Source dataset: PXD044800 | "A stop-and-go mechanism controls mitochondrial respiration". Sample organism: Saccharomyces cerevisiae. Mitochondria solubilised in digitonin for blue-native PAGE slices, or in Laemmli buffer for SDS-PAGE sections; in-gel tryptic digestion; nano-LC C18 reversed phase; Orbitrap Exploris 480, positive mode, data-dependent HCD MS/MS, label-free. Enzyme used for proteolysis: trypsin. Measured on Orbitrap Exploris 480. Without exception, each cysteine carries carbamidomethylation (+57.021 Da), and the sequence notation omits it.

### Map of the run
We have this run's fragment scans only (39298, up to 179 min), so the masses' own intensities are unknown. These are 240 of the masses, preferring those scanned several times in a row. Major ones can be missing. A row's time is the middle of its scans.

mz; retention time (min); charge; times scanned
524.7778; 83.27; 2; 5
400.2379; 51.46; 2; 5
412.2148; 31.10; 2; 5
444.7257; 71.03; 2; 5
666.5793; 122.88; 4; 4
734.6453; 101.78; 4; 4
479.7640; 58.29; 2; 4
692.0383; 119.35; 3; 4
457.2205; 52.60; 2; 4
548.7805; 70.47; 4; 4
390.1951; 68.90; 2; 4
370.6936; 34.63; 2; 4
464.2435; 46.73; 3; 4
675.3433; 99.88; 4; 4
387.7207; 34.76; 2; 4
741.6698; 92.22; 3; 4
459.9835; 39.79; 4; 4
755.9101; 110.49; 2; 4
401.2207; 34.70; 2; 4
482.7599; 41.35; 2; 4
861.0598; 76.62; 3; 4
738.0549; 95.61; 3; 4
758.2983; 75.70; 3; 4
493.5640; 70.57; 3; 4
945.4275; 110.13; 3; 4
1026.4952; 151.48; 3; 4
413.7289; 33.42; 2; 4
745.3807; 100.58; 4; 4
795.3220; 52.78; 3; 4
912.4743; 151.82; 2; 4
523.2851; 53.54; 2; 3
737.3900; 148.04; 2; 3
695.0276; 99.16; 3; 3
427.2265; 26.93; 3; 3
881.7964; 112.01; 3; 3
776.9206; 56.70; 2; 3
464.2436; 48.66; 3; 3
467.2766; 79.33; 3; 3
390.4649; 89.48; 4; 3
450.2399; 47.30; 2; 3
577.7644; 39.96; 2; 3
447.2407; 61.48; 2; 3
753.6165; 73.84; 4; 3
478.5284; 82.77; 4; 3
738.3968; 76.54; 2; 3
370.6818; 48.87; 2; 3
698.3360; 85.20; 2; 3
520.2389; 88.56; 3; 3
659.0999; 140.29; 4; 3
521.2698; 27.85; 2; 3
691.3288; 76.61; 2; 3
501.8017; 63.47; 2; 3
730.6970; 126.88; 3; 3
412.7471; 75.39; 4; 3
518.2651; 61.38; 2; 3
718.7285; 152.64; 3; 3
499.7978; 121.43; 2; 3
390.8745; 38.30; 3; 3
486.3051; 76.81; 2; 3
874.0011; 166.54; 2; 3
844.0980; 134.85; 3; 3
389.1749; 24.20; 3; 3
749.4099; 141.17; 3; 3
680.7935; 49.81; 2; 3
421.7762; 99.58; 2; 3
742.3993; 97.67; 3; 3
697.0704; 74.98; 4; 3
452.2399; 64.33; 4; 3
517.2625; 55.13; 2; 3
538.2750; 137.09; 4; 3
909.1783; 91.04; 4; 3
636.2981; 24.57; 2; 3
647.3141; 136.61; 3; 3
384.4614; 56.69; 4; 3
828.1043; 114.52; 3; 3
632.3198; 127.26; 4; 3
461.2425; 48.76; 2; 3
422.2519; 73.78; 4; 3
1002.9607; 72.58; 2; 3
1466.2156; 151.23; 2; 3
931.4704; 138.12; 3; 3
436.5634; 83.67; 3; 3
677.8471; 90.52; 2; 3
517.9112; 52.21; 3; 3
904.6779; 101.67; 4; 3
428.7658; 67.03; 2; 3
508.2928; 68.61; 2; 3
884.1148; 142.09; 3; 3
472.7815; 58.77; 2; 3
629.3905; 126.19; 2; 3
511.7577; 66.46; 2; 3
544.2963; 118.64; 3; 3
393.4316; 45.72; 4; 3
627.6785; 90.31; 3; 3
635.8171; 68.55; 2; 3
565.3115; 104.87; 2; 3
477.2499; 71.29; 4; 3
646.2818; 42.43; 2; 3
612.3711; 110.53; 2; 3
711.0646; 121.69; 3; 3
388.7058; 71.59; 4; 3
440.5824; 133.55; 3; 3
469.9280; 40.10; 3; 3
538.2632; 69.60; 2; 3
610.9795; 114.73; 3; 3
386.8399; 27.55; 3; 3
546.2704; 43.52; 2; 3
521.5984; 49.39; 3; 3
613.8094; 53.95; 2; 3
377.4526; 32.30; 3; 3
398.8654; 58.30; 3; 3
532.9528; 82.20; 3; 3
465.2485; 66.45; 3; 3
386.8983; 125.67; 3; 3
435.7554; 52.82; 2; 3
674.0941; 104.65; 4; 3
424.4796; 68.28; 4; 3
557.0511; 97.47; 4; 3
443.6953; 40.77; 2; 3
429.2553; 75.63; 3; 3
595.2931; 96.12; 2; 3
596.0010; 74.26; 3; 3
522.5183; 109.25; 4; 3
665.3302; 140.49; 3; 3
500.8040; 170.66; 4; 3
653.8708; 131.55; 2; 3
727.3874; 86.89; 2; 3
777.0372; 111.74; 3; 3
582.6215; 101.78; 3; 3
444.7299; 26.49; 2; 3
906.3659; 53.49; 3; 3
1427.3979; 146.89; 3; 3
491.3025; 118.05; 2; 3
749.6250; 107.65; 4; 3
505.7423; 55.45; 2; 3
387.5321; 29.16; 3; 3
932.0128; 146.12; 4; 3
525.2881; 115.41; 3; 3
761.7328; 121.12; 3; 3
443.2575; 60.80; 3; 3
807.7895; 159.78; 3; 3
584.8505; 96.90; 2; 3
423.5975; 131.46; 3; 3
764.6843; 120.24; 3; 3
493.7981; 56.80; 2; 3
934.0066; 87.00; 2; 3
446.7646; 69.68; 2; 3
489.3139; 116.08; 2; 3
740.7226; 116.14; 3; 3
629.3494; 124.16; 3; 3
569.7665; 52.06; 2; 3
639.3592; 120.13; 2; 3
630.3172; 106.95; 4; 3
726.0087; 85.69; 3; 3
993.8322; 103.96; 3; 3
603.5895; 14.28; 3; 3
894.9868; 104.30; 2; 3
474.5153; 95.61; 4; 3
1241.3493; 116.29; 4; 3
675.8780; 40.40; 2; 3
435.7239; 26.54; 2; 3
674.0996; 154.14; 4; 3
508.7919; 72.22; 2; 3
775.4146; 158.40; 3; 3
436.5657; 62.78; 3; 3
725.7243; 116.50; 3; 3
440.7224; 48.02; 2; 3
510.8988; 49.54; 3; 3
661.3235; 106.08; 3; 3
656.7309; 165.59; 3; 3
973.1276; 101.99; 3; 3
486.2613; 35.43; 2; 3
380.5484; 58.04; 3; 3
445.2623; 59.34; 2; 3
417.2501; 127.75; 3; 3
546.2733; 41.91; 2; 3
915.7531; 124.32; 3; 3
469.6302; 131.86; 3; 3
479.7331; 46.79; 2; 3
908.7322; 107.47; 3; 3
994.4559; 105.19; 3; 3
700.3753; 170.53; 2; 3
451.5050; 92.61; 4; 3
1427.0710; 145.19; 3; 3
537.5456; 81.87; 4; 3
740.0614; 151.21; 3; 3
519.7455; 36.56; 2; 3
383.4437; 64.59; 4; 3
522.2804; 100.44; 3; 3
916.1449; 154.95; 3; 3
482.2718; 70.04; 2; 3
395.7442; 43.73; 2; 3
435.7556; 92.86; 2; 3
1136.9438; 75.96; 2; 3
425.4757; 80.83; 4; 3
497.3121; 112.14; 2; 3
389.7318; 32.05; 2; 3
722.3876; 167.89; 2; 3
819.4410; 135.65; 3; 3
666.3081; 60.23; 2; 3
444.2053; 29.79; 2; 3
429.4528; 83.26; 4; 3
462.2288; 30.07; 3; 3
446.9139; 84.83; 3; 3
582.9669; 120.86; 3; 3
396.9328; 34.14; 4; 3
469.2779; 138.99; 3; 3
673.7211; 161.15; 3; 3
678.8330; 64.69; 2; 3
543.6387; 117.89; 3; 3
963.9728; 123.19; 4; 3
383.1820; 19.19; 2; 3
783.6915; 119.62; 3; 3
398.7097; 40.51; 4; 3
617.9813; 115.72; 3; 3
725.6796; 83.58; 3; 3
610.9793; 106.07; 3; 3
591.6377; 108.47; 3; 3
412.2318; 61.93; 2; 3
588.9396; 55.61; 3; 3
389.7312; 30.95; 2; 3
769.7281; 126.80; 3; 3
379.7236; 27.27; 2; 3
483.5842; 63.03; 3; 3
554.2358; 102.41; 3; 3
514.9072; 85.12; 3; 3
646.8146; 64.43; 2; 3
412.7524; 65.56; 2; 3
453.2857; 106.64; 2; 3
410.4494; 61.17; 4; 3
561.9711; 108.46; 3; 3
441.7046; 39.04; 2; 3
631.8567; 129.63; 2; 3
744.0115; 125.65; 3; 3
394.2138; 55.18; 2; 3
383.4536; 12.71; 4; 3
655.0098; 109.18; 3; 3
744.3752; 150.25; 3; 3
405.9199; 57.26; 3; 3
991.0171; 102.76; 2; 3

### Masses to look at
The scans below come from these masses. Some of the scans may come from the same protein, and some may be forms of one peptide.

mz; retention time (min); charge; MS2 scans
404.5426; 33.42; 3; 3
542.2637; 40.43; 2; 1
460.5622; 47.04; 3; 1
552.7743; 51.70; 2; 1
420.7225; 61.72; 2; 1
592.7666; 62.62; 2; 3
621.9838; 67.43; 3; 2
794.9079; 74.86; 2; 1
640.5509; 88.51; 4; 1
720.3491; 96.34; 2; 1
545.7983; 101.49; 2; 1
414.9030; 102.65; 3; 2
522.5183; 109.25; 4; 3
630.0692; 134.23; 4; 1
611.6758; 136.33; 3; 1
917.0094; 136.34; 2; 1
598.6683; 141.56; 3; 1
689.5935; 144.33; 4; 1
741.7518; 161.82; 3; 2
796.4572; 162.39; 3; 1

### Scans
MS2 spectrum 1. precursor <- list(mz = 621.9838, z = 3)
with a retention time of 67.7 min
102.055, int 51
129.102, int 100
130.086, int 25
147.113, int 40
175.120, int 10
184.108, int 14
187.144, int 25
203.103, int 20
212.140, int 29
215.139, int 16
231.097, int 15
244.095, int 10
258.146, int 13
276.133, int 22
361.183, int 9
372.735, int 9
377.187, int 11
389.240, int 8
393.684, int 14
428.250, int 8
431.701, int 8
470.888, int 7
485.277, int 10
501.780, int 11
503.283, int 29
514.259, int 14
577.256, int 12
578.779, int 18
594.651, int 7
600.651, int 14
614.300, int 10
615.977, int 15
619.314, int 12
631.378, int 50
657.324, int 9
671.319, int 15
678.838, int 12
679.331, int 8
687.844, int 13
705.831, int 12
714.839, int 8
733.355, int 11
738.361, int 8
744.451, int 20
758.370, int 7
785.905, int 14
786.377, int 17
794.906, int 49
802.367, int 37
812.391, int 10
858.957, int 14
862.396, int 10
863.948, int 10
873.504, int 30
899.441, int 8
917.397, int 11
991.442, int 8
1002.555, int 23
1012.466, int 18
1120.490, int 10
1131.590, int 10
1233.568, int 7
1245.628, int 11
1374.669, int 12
Assigned peaks: 147.113 [y1]; 389.240 [y3]; 503.283 [y4]; 631.378 [y5]; 744.451 [y6]; 372.735 [y6^2]; 873.504 [y7]; 1002.555 [y8]; 501.780 [y8^2]; 1131.590 [y9]; 1245.628 [y10]; 1374.669 [y11]; 687.844 [y11^2]; 858.957 [y14^2]; 276.133 [b2]; 377.187 [b3]; 619.314 [b5]; 733.355 [b6]; 862.396 [b7]; 431.701 [b7^2]; 991.442 [b8]; 1120.490 [b9]; 1233.568 [b10]; 738.361 [b12^2]; 794.906 [b13^2]; 129.102 [y1-18]; 130.086 [y1-17]; 258.146 [y2-18]; 485.277 [y4-18]; 428.250 [y7-18^2]; 678.838 [y11-18^2]; 679.331 [y11-17^2]; 212.140 [b2-64]; 785.905 [b13-18^2]; 786.377 [b13-17^2]; 600.651 [p-64^3]; 615.977 [p-18^3]; 187.144 [int. TL-28]; 215.139 [int. TL]; 244.095 [int. EN]; 102.055 [imm. E]
Peptide call: M[Oxidation]KTLENEEEIKNLEK (near certain)

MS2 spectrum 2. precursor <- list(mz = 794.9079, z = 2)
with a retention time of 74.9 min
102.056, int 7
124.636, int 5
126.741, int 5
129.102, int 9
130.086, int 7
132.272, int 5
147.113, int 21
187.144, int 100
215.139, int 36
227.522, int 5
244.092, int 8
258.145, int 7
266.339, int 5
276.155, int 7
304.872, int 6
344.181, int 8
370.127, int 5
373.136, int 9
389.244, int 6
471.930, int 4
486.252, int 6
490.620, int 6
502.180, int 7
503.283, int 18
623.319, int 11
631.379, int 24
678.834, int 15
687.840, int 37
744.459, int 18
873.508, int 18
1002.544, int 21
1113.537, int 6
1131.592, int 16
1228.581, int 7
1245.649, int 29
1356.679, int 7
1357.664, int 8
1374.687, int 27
Against scan 1, this peptide measures about 275.13 Da lighter. The peaks in common include scan 1's y5, y6, y7, y8, y9, y10, y11 and y11^2. Moved by the same mass: that scan's b5 to 344.181 (b3 here).
Assigned peaks: 147.113 [y1]; 276.155 [y2]; 389.244 [y3]; 503.283 [y4]; 631.379 [y5]; 744.459 [y6]; 873.508 [y7]; 1002.544 [y8]; 1131.592 [y9]; 1245.649 [y10]; 623.319 [y10^2]; 1374.687 [y11]; 687.840 [y11^2]; 215.139 [b2]; 344.181 [b3]; 129.102 [y1-18]; 130.086 [y1-17]; 258.145 [y2-18]; 486.252 [y4-17]; 1356.679 [y11-18]; 1357.664 [y11-17]; 678.834 [y11-18^2]; 187.144 [a2]; 244.092 [int. EN]; 373.136 [int. ENE]; 502.180 [int. ENEE]; 102.056 [imm. E]
Peptide call: TLENEEEIKNLEK (near certain)

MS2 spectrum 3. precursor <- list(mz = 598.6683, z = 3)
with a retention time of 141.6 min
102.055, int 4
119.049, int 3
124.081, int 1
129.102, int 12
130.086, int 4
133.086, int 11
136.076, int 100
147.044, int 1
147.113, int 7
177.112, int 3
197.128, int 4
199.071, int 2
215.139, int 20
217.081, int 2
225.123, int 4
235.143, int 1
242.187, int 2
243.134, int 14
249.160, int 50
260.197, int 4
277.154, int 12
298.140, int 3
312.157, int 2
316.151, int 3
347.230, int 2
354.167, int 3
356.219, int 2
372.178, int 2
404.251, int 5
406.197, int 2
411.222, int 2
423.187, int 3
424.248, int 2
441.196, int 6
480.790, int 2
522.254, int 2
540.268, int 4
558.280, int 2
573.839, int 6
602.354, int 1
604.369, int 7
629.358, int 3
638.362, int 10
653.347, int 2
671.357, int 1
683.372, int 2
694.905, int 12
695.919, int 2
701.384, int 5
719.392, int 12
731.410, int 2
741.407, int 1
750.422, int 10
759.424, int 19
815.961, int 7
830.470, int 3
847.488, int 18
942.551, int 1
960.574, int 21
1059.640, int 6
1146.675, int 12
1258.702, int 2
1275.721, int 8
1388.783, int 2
Assigned peaks: 147.113 [y1]; 260.197 [y2]; 347.230 [y3]; 404.251 [y4]; 604.369 [y6]; 719.392 [y7]; 847.488 [y8]; 424.248 [y8^2]; 960.574 [y9]; 480.790 [y9^2]; 1059.640 [y10]; 1146.675 [y11]; 573.839 [y11^2]; 1275.721 [y12]; 638.362 [y12^2]; 694.905 [y13^2]; 759.424 [y14^2]; 815.961 [y15^2]; 277.154 [b2]; 406.197 [b3]; 129.102 [y1-18]; 130.086 [y1-17]; 242.187 [y2-18]; 701.384 [y7-18]; 830.470 [y8-17]; 942.551 [y9-18]; 1258.702 [y12-17]; 629.358 [y12-18^2]; 750.422 [y14-18^2]; 249.160 [a2]; 199.071 [int. ES-18]; 215.139 [int. LE-28]; 217.081 [int. ES]; 225.123 [int. LE-18]; 243.134 [int. LE]; 298.140 [int. ESV-18]; 316.151 [int. ESV]; 354.167 [int. EIE-18]; 356.219 [int. LEI]; 372.178 [int. EIE]; 102.055 [imm. E]; 136.076 [imm. Y]
Peptide call: YLEIESVIKDSIGSLK (near certain)

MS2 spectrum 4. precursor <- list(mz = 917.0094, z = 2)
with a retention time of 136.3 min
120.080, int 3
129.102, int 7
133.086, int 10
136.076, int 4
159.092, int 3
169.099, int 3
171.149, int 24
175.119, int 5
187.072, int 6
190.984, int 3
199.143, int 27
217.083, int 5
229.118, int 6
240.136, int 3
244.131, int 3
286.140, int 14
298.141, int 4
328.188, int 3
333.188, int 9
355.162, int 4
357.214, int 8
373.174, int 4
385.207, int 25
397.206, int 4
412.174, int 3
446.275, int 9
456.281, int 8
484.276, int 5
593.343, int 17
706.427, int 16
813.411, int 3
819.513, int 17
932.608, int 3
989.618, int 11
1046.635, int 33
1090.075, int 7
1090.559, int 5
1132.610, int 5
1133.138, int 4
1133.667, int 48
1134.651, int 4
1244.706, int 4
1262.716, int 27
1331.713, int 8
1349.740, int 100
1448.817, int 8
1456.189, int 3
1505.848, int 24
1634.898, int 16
Assigned peaks: 175.119 [y1]; 333.188 [y3]; 446.275 [y4]; 593.343 [y5]; 706.427 [y6]; 819.513 [y7]; 932.608 [y8]; 989.618 [y9]; 1046.635 [y10]; 1133.667 [y11]; 1262.716 [y12]; 1349.740 [y13]; 1448.817 [y14]; 1505.848 [y15]; 1634.898 [y16]; 199.143 [b2]; 328.188 [b3]; 385.207 [b4]; 484.276 [b5]; 1244.706 [y12-18]; 1331.713 [y13-18]; 171.149 [a2]; 357.214 [a4]; 456.281 [a5]; 187.072 [int. EG]; 217.083 [int. SE]; 229.118 [int. VE]; 244.131 [int. GVS]; 286.140 [int. VEG]; 373.174 [int. EGVS]; 120.080 [imm. F]
Peptide call: VVEGVSESGGIILFLGTR (near certain)

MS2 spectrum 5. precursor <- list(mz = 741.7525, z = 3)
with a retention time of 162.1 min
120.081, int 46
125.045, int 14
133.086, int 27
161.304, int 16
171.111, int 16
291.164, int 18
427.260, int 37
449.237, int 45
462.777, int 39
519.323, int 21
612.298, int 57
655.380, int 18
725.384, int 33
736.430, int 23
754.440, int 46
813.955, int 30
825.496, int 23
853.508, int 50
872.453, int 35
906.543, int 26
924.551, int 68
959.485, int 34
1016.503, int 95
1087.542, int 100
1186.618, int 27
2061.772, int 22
Assigned peaks: 291.164 [y3]; 449.237 [y5]; 612.298 [y6]; 725.384 [y7]; 872.453 [y8]; 959.485 [y9]; 1016.503 [y10]; 1087.542 [y11]; 1186.618 [y12]; 754.440 [b8]; 853.508 [b9]; 924.551 [b10]; 736.430 [b8-18]; 906.543 [b10-18]; 171.111 [int. GL]; 120.081 [imm. F]
Peptide call: VGLQAATLVALVAGSFIYGTSGK (near certain)

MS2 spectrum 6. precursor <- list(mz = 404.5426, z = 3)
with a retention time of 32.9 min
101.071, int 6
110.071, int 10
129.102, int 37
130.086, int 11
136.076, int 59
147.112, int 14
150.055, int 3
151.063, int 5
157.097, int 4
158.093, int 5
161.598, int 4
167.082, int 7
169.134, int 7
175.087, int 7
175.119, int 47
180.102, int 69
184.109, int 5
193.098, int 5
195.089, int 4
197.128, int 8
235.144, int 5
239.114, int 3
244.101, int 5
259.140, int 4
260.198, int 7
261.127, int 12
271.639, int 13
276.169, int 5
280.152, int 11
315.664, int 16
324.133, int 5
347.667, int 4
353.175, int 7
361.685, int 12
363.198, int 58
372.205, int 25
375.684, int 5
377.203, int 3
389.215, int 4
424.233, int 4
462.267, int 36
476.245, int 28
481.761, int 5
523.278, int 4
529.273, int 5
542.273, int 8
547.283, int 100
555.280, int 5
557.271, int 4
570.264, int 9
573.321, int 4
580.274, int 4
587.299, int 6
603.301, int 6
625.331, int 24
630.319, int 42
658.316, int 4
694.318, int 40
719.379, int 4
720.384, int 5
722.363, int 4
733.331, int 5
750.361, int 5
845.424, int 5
Assigned peaks: 175.119 [y1]; 276.169 [y2]; 363.198 [y3]; 462.267 [y4]; 625.331 [y5]; 845.424 [y7]; 542.273 [y9^2]; 184.109 [b3^2]; 424.233 [b4]; 587.299 [b5]; 750.361 [b6]; 375.684 [b6^2]; 158.093 [y1-17]; 259.140 [y2-17]; 570.264 [b5-17]; 733.331 [b6-17]; 722.363 [a6]; 110.071 [imm. H]; 136.076 [imm. Y]
Peptide call: KTHGYYVSTR (near certain)
Looks chimeric with: IM[Oxidation]ASVDR/2 at m/z 404.20, with 261.127 [b2]; 389.215 [y3]; 476.245 [y4]; 547.283 [y5]; 694.318 [y6]

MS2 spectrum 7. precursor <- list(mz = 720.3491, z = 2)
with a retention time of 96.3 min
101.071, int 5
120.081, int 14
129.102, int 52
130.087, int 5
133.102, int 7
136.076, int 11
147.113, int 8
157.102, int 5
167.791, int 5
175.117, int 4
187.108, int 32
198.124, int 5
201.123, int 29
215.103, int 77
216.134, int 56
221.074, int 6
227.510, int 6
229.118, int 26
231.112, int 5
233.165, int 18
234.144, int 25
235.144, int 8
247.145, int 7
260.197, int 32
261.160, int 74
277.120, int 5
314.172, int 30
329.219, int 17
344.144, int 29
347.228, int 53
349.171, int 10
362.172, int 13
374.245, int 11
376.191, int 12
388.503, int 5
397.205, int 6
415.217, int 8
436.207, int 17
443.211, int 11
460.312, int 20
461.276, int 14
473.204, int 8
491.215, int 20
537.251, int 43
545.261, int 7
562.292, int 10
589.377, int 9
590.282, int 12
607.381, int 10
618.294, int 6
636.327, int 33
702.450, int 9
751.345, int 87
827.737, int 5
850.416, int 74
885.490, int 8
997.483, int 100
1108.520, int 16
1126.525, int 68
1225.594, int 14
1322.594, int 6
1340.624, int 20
Assigned peaks: 147.113 [y1]; 234.144 [y2]; 349.171 [y3]; 436.207 [y4]; 537.251 [y5]; 636.327 [y6]; 751.345 [y7]; 850.416 [y8]; 997.483 [y9]; 1126.525 [y10]; 1225.594 [y11]; 1340.624 [y12]; 215.103 [b2]; 314.172 [b3]; 443.211 [b4]; 590.282 [b5]; 129.102 [y1-18]; 130.087 [y1-17]; 216.134 [y2-18]; 1108.520 [y10-18]; 1322.594 [y12-18]; 187.108 [a2]; 415.217 [a4]; 201.123 [int. VT]; 229.118 [int. VE]; 247.145 [int. FV]; 277.120 [int. EF]; 344.144 [int. DVE]; 362.172 [int. FVD]; 491.215 [int. DVEF]; 120.081 [imm. F]
Peptide call: VDVEFVDVTSDSK (near certain)

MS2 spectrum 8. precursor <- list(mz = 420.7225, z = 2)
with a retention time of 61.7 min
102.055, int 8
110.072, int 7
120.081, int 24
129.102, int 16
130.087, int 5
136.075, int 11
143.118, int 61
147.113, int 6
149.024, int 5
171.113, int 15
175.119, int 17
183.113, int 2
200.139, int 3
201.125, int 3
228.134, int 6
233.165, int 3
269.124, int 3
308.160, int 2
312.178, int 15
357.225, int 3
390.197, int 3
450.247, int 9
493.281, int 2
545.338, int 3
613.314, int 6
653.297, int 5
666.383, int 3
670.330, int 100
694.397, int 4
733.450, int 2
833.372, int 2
Assigned peaks: 175.119 [y1]; 450.247 [y3]; 613.314 [y4]; 670.330 [y5]; 171.113 [b2]; 228.134 [b3]; 143.118 [a2]; 200.139 [a3]; 120.081 [imm. F]; 136.075 [imm. Y]
Peptide call: AVGYFQR (very likely)

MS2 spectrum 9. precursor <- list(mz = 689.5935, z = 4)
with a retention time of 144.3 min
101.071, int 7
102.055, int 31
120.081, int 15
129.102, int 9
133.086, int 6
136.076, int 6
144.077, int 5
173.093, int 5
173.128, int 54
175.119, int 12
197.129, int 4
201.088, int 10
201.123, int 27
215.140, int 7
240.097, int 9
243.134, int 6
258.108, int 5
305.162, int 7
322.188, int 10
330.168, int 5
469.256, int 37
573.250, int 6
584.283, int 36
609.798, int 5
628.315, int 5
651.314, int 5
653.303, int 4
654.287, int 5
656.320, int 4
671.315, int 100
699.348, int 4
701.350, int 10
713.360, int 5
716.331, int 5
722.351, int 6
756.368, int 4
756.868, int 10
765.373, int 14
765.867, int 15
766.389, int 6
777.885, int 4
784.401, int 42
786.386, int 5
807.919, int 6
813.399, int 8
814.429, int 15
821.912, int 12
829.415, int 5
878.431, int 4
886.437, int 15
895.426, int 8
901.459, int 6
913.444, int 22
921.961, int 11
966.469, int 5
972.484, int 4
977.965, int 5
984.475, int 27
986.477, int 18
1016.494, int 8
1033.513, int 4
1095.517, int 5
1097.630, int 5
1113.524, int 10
Assigned peaks: 175.119 [y1]; 322.188 [y2]; 469.256 [y3]; 584.283 [y4]; 671.315 [y5]; 784.401 [y6]; 913.444 [y7]; 984.475 [y8]; 1113.524 [y9]; 201.123 [b2]; 330.168 [b3]; 573.250 [b5]; 701.350 [b6]; 814.429 [b7]; 901.459 [b8]; 1016.494 [b9]; 765.373 [b13^2]; 821.912 [b14^2]; 886.437 [b15^2]; 921.961 [b16^2]; 986.477 [b17^2]; 305.162 [y2-17]; 653.303 [y5-18]; 654.287 [y5-17]; 766.389 [y6-18]; 895.426 [y7-18]; 966.469 [y8-18]; 1095.517 [y9-18]; 628.315 [b11-18^2]; 756.368 [b13-18^2]; 756.868 [b13-17^2]; 813.399 [b14-17^2]; 977.965 [b17-17^2]; 173.128 [a2]; 173.093 [int. EA-28]; 201.088 [int. EA]; 215.140 [int. LE-28]; 240.097 [int. EQ-18]; 243.134 [int. LE]; 258.108 [int. EQ]; 101.071 [imm. Q]; 102.055 [imm. E]; 120.081 [imm. F]; 765.867 [b13^2 M+1]
Peptide call: SLEQDKLSDKEQQLEAELSDFFR (near certain)

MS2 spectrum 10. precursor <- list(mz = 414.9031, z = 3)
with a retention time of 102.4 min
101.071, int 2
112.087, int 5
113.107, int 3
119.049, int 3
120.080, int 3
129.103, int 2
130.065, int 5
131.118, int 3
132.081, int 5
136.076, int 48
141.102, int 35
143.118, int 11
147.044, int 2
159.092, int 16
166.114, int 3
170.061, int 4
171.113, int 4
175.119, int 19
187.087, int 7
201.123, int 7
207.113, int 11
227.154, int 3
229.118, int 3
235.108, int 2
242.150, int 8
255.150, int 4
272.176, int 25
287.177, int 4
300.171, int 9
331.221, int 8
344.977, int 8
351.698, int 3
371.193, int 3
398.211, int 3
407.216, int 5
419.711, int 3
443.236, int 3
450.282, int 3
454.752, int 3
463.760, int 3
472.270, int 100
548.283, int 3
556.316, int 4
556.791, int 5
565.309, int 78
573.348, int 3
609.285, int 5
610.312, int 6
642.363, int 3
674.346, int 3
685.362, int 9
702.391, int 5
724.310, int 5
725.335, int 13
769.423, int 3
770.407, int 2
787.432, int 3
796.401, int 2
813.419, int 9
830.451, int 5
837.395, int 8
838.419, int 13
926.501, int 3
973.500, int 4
Assigned peaks: 175.119 [y1]; 331.221 [y2]; 166.114 [y2^2]; 573.348 [y4]; 287.177 [y4^2]; 702.391 [y5]; 351.698 [y5^2]; 830.451 [y6]; 472.270 [y7^2]; 565.309 [y8^2]; 300.171 [b2]; 443.236 [y3-17]; 556.316 [y4-17]; 685.362 [y5-17]; 813.419 [y6-17]; 407.216 [y6-17^2]; 926.501 [y7-17]; 463.760 [y7-17^2]; 556.791 [y8-17^2]; 272.176 [a2]; 242.150 [int. IQ]; 371.193 [int. IQE]; 101.071 [imm. Q]; 112.087 [imm. R-17]; 159.092 [imm. W]
Peptide call: LWIQELERR (near certain)

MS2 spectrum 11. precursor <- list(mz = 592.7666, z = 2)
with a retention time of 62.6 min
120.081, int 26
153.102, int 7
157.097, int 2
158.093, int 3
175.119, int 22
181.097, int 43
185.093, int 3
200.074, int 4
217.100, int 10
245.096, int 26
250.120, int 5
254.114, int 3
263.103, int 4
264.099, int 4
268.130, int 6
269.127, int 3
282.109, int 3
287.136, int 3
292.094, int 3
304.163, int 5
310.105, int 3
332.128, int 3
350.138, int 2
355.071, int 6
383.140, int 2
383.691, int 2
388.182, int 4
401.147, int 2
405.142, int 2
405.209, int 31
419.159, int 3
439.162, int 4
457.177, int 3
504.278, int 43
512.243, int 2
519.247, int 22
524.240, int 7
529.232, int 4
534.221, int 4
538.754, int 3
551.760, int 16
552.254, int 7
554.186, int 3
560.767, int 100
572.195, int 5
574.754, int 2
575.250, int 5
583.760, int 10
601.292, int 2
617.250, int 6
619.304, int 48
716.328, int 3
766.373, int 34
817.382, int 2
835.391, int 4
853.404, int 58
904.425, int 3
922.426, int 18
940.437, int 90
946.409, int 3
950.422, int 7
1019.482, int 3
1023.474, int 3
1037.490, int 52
Assigned peaks: 175.119 [y1]; 304.163 [y2]; 405.209 [y3]; 504.278 [y4]; 619.304 [y5]; 766.373 [y6]; 383.691 [y6^2]; 853.404 [y7]; 940.437 [y8]; 1037.490 [y9]; 519.247 [y9^2]; 245.096 [b2]; 332.128 [b3]; 419.159 [b4]; 158.093 [y1-17]; 287.136 [y2-17]; 388.182 [y3-17]; 601.292 [y5-18]; 835.391 [y7-18]; 922.426 [y8-18]; 1019.482 [y9-18]; 181.097 [b2-64]; 268.130 [b3-64]; 401.147 [b4-18]; 716.328 [b7-64]; 946.409 [b9-64]; 217.100 [a2]; 560.767 [p-64^2]; 583.760 [p-18^2]; 157.097 [int. PS-28]; 185.093 [int. PS]; 263.103 [int. FD]; 534.221 [int. PSSFD]; 120.081 [imm. F]
Peptide call: M[Oxidation]PSSFDVTER (near certain)

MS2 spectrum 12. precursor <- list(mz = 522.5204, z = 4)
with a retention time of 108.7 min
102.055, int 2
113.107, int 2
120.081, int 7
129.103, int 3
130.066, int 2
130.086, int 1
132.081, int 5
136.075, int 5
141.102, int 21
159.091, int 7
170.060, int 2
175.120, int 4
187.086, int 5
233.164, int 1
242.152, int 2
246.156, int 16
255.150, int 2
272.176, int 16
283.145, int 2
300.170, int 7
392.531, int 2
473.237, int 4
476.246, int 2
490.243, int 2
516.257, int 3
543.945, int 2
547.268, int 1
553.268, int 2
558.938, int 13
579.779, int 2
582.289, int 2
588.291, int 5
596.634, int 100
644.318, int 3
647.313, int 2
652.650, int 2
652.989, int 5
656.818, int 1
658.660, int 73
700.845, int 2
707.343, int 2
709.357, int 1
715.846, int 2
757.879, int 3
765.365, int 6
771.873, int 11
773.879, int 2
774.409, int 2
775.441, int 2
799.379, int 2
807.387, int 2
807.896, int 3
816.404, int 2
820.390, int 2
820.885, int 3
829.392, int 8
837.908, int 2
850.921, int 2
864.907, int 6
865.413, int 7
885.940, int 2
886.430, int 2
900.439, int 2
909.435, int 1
Relative to scan 10, this peptide measures about 844.37 Da heavier. Recurring here: that scan's b2 and y1. Shifted by that mass, divided by the ion's charge: that scan's y2^2 to 588.291 (y9^2 here), y4^2 to 709.357 (y11^2 here), y5^2 to 773.879 (y12^2 here).
Assigned peaks: 175.120 [y1]; 246.156 [y2]; 476.246 [y4]; 588.291 [y9^2]; 392.531 [y9^3]; 709.357 [y11^2]; 473.237 [y11^3]; 773.879 [y12^2]; 516.257 [y12^3]; 837.908 [y13^2]; 558.938 [y13^3]; 596.634 [y14^3]; 658.660 [y15^3]; 300.170 [b2]; 579.779 [y9-17^2]; 700.845 [y11-17^2]; 765.365 [y12-17^2]; 829.392 [y13-17^2]; 885.940 [y14-17^2]; 272.176 [a2]; 242.152 [int. IQ]; 102.055 [imm. E]; 159.091 [imm. W]
Peptide call: LWIQELERREEETEAR (near certain)

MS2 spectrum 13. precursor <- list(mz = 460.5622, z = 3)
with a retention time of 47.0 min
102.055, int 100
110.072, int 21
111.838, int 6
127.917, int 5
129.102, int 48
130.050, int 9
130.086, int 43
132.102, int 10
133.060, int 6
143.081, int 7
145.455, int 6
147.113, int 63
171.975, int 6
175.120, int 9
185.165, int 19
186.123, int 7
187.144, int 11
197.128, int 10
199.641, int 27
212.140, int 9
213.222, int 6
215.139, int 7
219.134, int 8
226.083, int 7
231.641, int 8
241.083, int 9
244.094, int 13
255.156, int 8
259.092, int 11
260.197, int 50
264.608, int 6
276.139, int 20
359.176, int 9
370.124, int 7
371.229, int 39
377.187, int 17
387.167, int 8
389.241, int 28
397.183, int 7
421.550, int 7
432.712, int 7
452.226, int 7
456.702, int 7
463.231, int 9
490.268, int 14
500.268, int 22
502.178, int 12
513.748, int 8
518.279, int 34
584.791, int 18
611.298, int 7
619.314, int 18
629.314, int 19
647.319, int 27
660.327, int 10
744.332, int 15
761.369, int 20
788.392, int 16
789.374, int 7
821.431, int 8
Relative to scan 1, the neutral mass is about 484.26 Da lighter. Shared peaks include scan 1's b2, b3, b5 and y1. Shifted by that mass: scan 1's y7 to 389.241 (y3 here), y8 to 518.279 (y4 here), y9 to 647.319 (y5 here), y10 to 761.369 (y6 here).
Assigned peaks: 147.113 [y1]; 260.197 [y2]; 389.241 [y3]; 518.279 [y4]; 647.319 [y5]; 761.369 [y6]; 276.139 [b2]; 377.187 [b3]; 490.268 [b4]; 619.314 [b5]; 129.102 [y1-18]; 130.086 [y1-17]; 371.229 [y3-18]; 500.268 [y4-18]; 629.314 [y5-18]; 744.332 [y6-17]; 212.140 [b2-64]; 359.176 [b3-18]; 187.144 [int. TL-28]; 197.128 [int. TL-18]; 215.139 [int. TL]; 226.083 [int. EN-18]; 241.083 [int. EE-18]; 244.094 [int. EN]; 259.092 [int. EE]; 502.178 [int. ENEE]; 102.055 [imm. E]
Peptide call: M[Oxidation]KTLENEEEIK (near certain)

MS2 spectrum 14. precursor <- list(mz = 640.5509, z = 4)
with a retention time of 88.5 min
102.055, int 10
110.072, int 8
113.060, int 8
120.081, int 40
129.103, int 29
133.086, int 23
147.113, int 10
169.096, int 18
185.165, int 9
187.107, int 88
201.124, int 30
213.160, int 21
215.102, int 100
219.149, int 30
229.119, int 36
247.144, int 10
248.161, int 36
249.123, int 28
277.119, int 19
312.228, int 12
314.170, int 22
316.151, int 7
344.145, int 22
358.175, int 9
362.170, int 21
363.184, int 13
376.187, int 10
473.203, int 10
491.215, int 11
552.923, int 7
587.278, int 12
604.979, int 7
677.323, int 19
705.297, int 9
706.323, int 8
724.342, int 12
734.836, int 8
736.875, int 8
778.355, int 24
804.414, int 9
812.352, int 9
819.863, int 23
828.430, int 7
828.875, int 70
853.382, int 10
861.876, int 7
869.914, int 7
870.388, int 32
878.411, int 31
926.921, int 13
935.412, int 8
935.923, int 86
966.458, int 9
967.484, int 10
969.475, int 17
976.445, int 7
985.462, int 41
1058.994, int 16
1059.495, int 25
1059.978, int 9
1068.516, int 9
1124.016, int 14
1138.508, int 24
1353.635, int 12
Compared with scan 7, this peptide measures about 1119.49 Da heavier. The peaks in common include scan 7's b2, b3 and y1. Shifted by that mass: that scan's y2 to 1353.635 (y12 here).
Assigned peaks: 147.113 [y1]; 248.161 [y2]; 363.184 [y3]; 587.278 [y5]; 724.342 [y6]; 853.382 [y7]; 966.458 [y8]; 1138.508 [y10]; 1353.635 [y12]; 677.323 [y12^2]; 734.836 [y13^2]; 778.355 [y14^2]; 828.875 [y15^2]; 552.923 [y15^3]; 878.411 [y16^2]; 935.923 [y17^2]; 985.462 [y18^2]; 1058.994 [y19^2]; 706.323 [y19^3]; 215.102 [b2]; 314.170 [b3]; 129.103 [y1-18]; 819.863 [y15-18^2]; 926.921 [y17-18^2]; 976.445 [y18-18^2]; 187.107 [a2]; 201.124 [int. VT]; 219.149 [int. FV-28]; 229.119 [int. VE]; 247.144 [int. FV]; 249.123 [int. EF-28]; 277.119 [int. EF]; 316.151 [int. DVT]; 344.145 [int. DVE]; 358.175 [int. VEF-18]; 362.170 [int. FVD]; 376.187 [int. VEF]; 491.215 [int. DVEF]; 102.055 [imm. E]; 110.072 [imm. H]; 120.081 [imm. F]; 1059.495 [y19^2 M+1]
Peptide call: VDVEFVDVTSDSKGDLEHSHDTK (near certain)

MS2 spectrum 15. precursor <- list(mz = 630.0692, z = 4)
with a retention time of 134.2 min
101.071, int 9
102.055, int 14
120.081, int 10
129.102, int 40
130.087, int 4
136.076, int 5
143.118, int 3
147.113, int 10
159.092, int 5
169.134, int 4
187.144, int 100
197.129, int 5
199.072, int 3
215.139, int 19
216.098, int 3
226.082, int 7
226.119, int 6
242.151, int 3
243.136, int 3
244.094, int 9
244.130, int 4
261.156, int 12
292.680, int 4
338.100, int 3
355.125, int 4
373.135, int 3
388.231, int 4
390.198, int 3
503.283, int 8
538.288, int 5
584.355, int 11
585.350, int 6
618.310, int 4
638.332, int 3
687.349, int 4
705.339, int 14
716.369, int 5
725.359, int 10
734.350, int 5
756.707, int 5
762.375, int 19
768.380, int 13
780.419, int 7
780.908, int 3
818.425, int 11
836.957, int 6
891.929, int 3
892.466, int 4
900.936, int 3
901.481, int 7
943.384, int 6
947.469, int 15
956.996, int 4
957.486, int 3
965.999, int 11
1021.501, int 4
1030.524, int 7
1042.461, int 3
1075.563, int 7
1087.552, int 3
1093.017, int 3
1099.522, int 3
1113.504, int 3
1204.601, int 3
Compared with scan 2, the neutral mass is about 928.45 Da heavier. Recurring here: scan 2's b2 and y1. Shifted by that mass, divided by the ion's charge: that scan's y2 to 1204.601 (y10 here), y10^2 to 1087.552 (y18^2 here).
Assigned peaks: 147.113 [y1]; 261.156 [y2]; 390.198 [y3]; 503.283 [y4]; 618.310 [y5]; 705.339 [y6]; 818.425 [y7]; 947.469 [y8]; 1075.563 [y9]; 538.288 [y9^2]; 1204.601 [y10]; 716.369 [y12^2]; 780.419 [y13^2]; 836.957 [y14^2]; 901.481 [y15^2]; 965.999 [y16^2]; 1030.524 [y17^2]; 687.349 [y17^3]; 1087.552 [y18^2]; 725.359 [y18^3]; 768.380 [y19^3]; 215.139 [b2]; 129.102 [y1-18]; 130.087 [y1-17]; 244.130 [y2-17]; 243.136 [y4-18^2]; 956.996 [y16-18^2]; 957.486 [y16-17^2]; 197.129 [b2-18]; 187.144 [a2]; 216.098 [int. EN-28]; 226.082 [int. EN-18]; 244.094 [int. EN]; 355.125 [int. ENE-18]; 373.135 [int. ENE]; 102.055 [imm. E]
Peptide call: TLENEEEIKNLEKELSDLENK (near certain)

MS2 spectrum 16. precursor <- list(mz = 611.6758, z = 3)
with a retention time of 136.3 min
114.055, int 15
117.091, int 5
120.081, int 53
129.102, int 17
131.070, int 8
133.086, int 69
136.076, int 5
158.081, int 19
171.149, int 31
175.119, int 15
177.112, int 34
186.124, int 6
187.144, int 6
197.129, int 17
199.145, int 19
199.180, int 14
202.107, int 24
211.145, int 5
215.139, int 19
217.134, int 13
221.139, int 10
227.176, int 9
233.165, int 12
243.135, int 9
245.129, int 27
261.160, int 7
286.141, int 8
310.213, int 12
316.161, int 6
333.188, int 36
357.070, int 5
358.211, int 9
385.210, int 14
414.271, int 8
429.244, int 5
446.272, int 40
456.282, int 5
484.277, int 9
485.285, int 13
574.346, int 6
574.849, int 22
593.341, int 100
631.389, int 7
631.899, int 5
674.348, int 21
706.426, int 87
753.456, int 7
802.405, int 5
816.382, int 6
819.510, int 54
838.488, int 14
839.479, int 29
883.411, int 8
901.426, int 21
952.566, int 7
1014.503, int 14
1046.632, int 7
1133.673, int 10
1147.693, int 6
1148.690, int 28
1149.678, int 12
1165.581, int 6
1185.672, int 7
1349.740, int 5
The same neutral mass as scan 4, at another charge and at about the same time. Recurring here: that scan's y3, y4, y5, y6, y7, y10, y11 and y13.
Assigned peaks: 175.119 [y1]; 333.188 [y3]; 446.272 [y4]; 593.341 [y5]; 706.426 [y6]; 819.510 [y7]; 1046.632 [y10]; 1133.673 [y11]; 1349.740 [y13]; 199.145 [b2]; 385.210 [b4]; 484.277 [b5]; 901.426 [b10]; 1014.503 [b11]; 316.161 [y3-17]; 429.244 [y4-17]; 883.411 [b10-18]; 171.149 [a2]; 456.282 [a5]; 199.180 [int. II-28]; 227.176 [int. II]; 233.165 [int. LF-28]; 261.160 [int. LF]; 286.141 [int. VEG]; 120.081 [imm. F]
Peptide call: VVEGVSESGGIILFLGTR (near certain)

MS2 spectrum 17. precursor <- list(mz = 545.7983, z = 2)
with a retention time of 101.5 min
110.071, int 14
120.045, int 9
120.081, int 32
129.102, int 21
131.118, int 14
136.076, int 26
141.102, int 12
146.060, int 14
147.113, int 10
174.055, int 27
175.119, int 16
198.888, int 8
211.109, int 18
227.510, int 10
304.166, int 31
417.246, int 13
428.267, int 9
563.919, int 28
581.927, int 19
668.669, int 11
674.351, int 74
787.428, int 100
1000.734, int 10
Assigned peaks: 175.119 [y1]; 304.166 [b2]; 417.246 [b3]; 674.351 [b5]; 787.428 [b6]
Peptide call: LW[Trp->Kynurenin]IQELER (very likely)

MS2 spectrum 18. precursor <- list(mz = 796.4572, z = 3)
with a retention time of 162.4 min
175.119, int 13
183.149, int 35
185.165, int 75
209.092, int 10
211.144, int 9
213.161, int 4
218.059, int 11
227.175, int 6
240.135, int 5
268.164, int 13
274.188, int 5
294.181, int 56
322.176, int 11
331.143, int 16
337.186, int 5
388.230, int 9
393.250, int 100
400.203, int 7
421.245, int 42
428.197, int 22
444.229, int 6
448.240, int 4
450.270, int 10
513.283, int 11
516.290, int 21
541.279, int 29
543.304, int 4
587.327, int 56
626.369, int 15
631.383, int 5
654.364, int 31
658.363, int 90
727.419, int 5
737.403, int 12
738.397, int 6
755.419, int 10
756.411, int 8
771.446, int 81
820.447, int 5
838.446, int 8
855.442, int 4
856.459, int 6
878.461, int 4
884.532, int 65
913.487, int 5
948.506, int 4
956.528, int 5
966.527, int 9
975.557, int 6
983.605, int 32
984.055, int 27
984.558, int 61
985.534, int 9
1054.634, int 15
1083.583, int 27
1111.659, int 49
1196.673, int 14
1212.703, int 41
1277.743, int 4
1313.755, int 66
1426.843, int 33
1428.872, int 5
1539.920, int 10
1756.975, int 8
Assigned peaks: 175.119 [y1]; 274.188 [y2]; 388.230 [y3]; 516.290 [y4]; 587.327 [y5]; 658.363 [y6]; 771.446 [y7]; 884.532 [y8]; 983.605 [y9]; 1054.634 [y10]; 1111.659 [y11]; 1212.703 [y12]; 1313.755 [y13]; 1426.843 [y14]; 1539.920 [y15]; 1756.975 [y17]; 984.055 [y19^2]; 209.092 [b2]; 322.176 [b3]; 421.245 [b4]; 631.383 [b6]; 294.181 [a3]; 393.250 [a4]; 183.149 [int. PL-28]; 185.165 [int. LV-28]; 211.144 [int. PL]; 213.161 [int. LV]; 218.059 [int. GC]; 227.175 [int. LL]; 268.164 [int. PIG]; 331.143 [int. IGC]; 428.197 [int. PIGC]; 444.229 [int. IGCL]; 541.279 [int. PIGCL]; 654.364 [int. PIGCLL]; 984.558 [y19^2 M+1]
Peptide call: [Gln->pyro-Glu]-QPLVPIGCLLTTGAVILAAQNVR (near certain)

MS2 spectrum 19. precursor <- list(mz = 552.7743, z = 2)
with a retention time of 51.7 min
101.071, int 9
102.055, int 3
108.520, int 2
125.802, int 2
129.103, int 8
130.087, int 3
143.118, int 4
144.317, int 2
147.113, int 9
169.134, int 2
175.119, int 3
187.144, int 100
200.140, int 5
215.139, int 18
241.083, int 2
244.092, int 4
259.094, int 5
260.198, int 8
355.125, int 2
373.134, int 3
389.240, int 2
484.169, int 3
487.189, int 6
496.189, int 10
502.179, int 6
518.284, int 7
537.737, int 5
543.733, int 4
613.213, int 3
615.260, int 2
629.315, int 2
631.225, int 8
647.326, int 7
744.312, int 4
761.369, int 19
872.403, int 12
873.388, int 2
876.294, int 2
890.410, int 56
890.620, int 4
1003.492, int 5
Relative to scan 2, the neutral mass is about 484.27 Da lighter. Recurring here: that scan's b2 and y1. Moved by the same mass: that scan's y6 to 260.198 (y2 here), y7 to 389.240 (y3 here), y8 to 518.284 (y4 here), y9 to 647.326 (y5 here), y10 to 761.369 (y6 here).
Assigned peaks: 147.113 [y1]; 260.198 [y2]; 389.240 [y3]; 518.284 [y4]; 647.326 [y5]; 761.369 [y6]; 890.410 [y7]; 1003.492 [y8]; 215.139 [b2]; 129.103 [y1-18]; 130.087 [y1-17]; 629.315 [y5-18]; 872.403 [y7-18]; 873.388 [y7-17]; 187.144 [a2]; 241.083 [int. EE-18]; 244.092 [int. EN]; 259.094 [int. EE]; 355.125 [int. ENE-18]; 373.134 [int. ENE]; 502.179 [int. ENEE]; 102.055 [imm. E]
Peptide call: TLENEEEIK (near certain)

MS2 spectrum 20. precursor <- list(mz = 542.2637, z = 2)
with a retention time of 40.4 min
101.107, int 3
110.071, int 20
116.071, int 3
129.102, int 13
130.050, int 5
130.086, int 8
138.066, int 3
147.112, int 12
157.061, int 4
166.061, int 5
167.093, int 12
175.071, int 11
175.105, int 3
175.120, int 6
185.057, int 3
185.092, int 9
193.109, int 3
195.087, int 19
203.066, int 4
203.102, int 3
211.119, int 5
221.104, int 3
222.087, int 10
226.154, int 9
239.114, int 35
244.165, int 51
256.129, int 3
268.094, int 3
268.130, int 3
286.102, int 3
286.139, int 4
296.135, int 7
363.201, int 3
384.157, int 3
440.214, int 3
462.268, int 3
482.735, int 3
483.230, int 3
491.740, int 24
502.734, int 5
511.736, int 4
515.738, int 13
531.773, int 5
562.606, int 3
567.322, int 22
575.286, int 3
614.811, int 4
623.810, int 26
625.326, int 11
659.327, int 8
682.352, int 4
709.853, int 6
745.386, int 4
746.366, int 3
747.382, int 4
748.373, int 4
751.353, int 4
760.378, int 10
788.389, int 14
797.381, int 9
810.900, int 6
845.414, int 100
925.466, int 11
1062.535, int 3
Compared with scan 6, the neutral mass is about 128.09 Da lighter. The peaks in common include scan 6's y1, y3, y4, y5 and y7. Shifted by that mass: that scan's b4 to 296.135 (b3 here).
Assigned peaks: 175.120 [y1]; 363.201 [y3]; 462.268 [y4]; 625.326 [y5]; 788.389 [y6]; 845.414 [y7]; 491.740 [y8^2]; 239.114 [b2]; 296.135 [b3]; 482.735 [y8-18^2]; 483.230 [y8-17^2]; 221.104 [b2-18]; 211.119 [a2]; 384.157 [int. GYY]; 110.071 [imm. H]
Peptide call: THGYYVSTR (near certain)

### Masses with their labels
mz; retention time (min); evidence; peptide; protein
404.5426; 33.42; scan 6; KTHGYYVSTR; MRP4
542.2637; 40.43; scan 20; THGYYVSTR; MRP4
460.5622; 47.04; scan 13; M[Oxidation]KTLENEEEIK; RCF1
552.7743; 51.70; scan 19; TLENEEEIK; RCF1
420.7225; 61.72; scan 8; AVGYFQR; PDR12
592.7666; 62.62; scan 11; M[Oxidation]PSSFDVTER; RCF1
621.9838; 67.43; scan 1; M[Oxidation]KTLENEEEIKNLEK; RCF1
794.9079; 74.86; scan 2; TLENEEEIKNLEK; RCF1
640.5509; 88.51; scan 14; VDVEFVDVTSDSKGDLEHSHDTK; MMT2
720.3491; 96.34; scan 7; VDVEFVDVTSDSK; MMT2
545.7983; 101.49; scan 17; LW[Trp->Kynurenin]IQELER; RCF1
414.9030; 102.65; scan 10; LWIQELERR; RCF1
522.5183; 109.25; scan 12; LWIQELERREEETEAR; RCF1
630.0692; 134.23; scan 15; TLENEEEIKNLEKELSDLENK; RCF1
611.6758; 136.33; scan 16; VVEGVSESGGIILFLGTR; MRP4
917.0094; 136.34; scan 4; VVEGVSESGGIILFLGTR; MRP4
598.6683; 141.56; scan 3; YLEIESVIKDSIGSLK; MMT2
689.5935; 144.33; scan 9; SLEQDKLSDKEQQLEAELSDFFR; MRP4
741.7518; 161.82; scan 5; VGLQAATLVALVAGSFIYGTSGK; RCF1
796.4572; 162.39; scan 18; [Gln->pyro-Glu]-QPLVPIGCLLTTGAVILAAQNVR; RCF1

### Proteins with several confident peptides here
- Scans 1, 2, 5, 10, 11, 12, 13, 15, 17, 18 and 19: 11 peptides of Respiratory supercomplex factor 1, mitochondrial (RCF1, Q03713). These scans cover residues 4-13, 31-53, 68-90, 109-124 and 133-155 of its 159 residues.
- Scans 3, 7 and 14: 3 peptides of Mitochondrial metal transporter 2 (MMT2, Q08970). These scans cover residues 362-377 and 443-465 of its 484 residues.
- Scans 4, 6, 9, 16 and 20: 4 peptides of Small ribosomal subunit protein uS2m (MRP4, P32902). These scans cover residues 76-98, 235-252 and 265-274 of its 394 residues.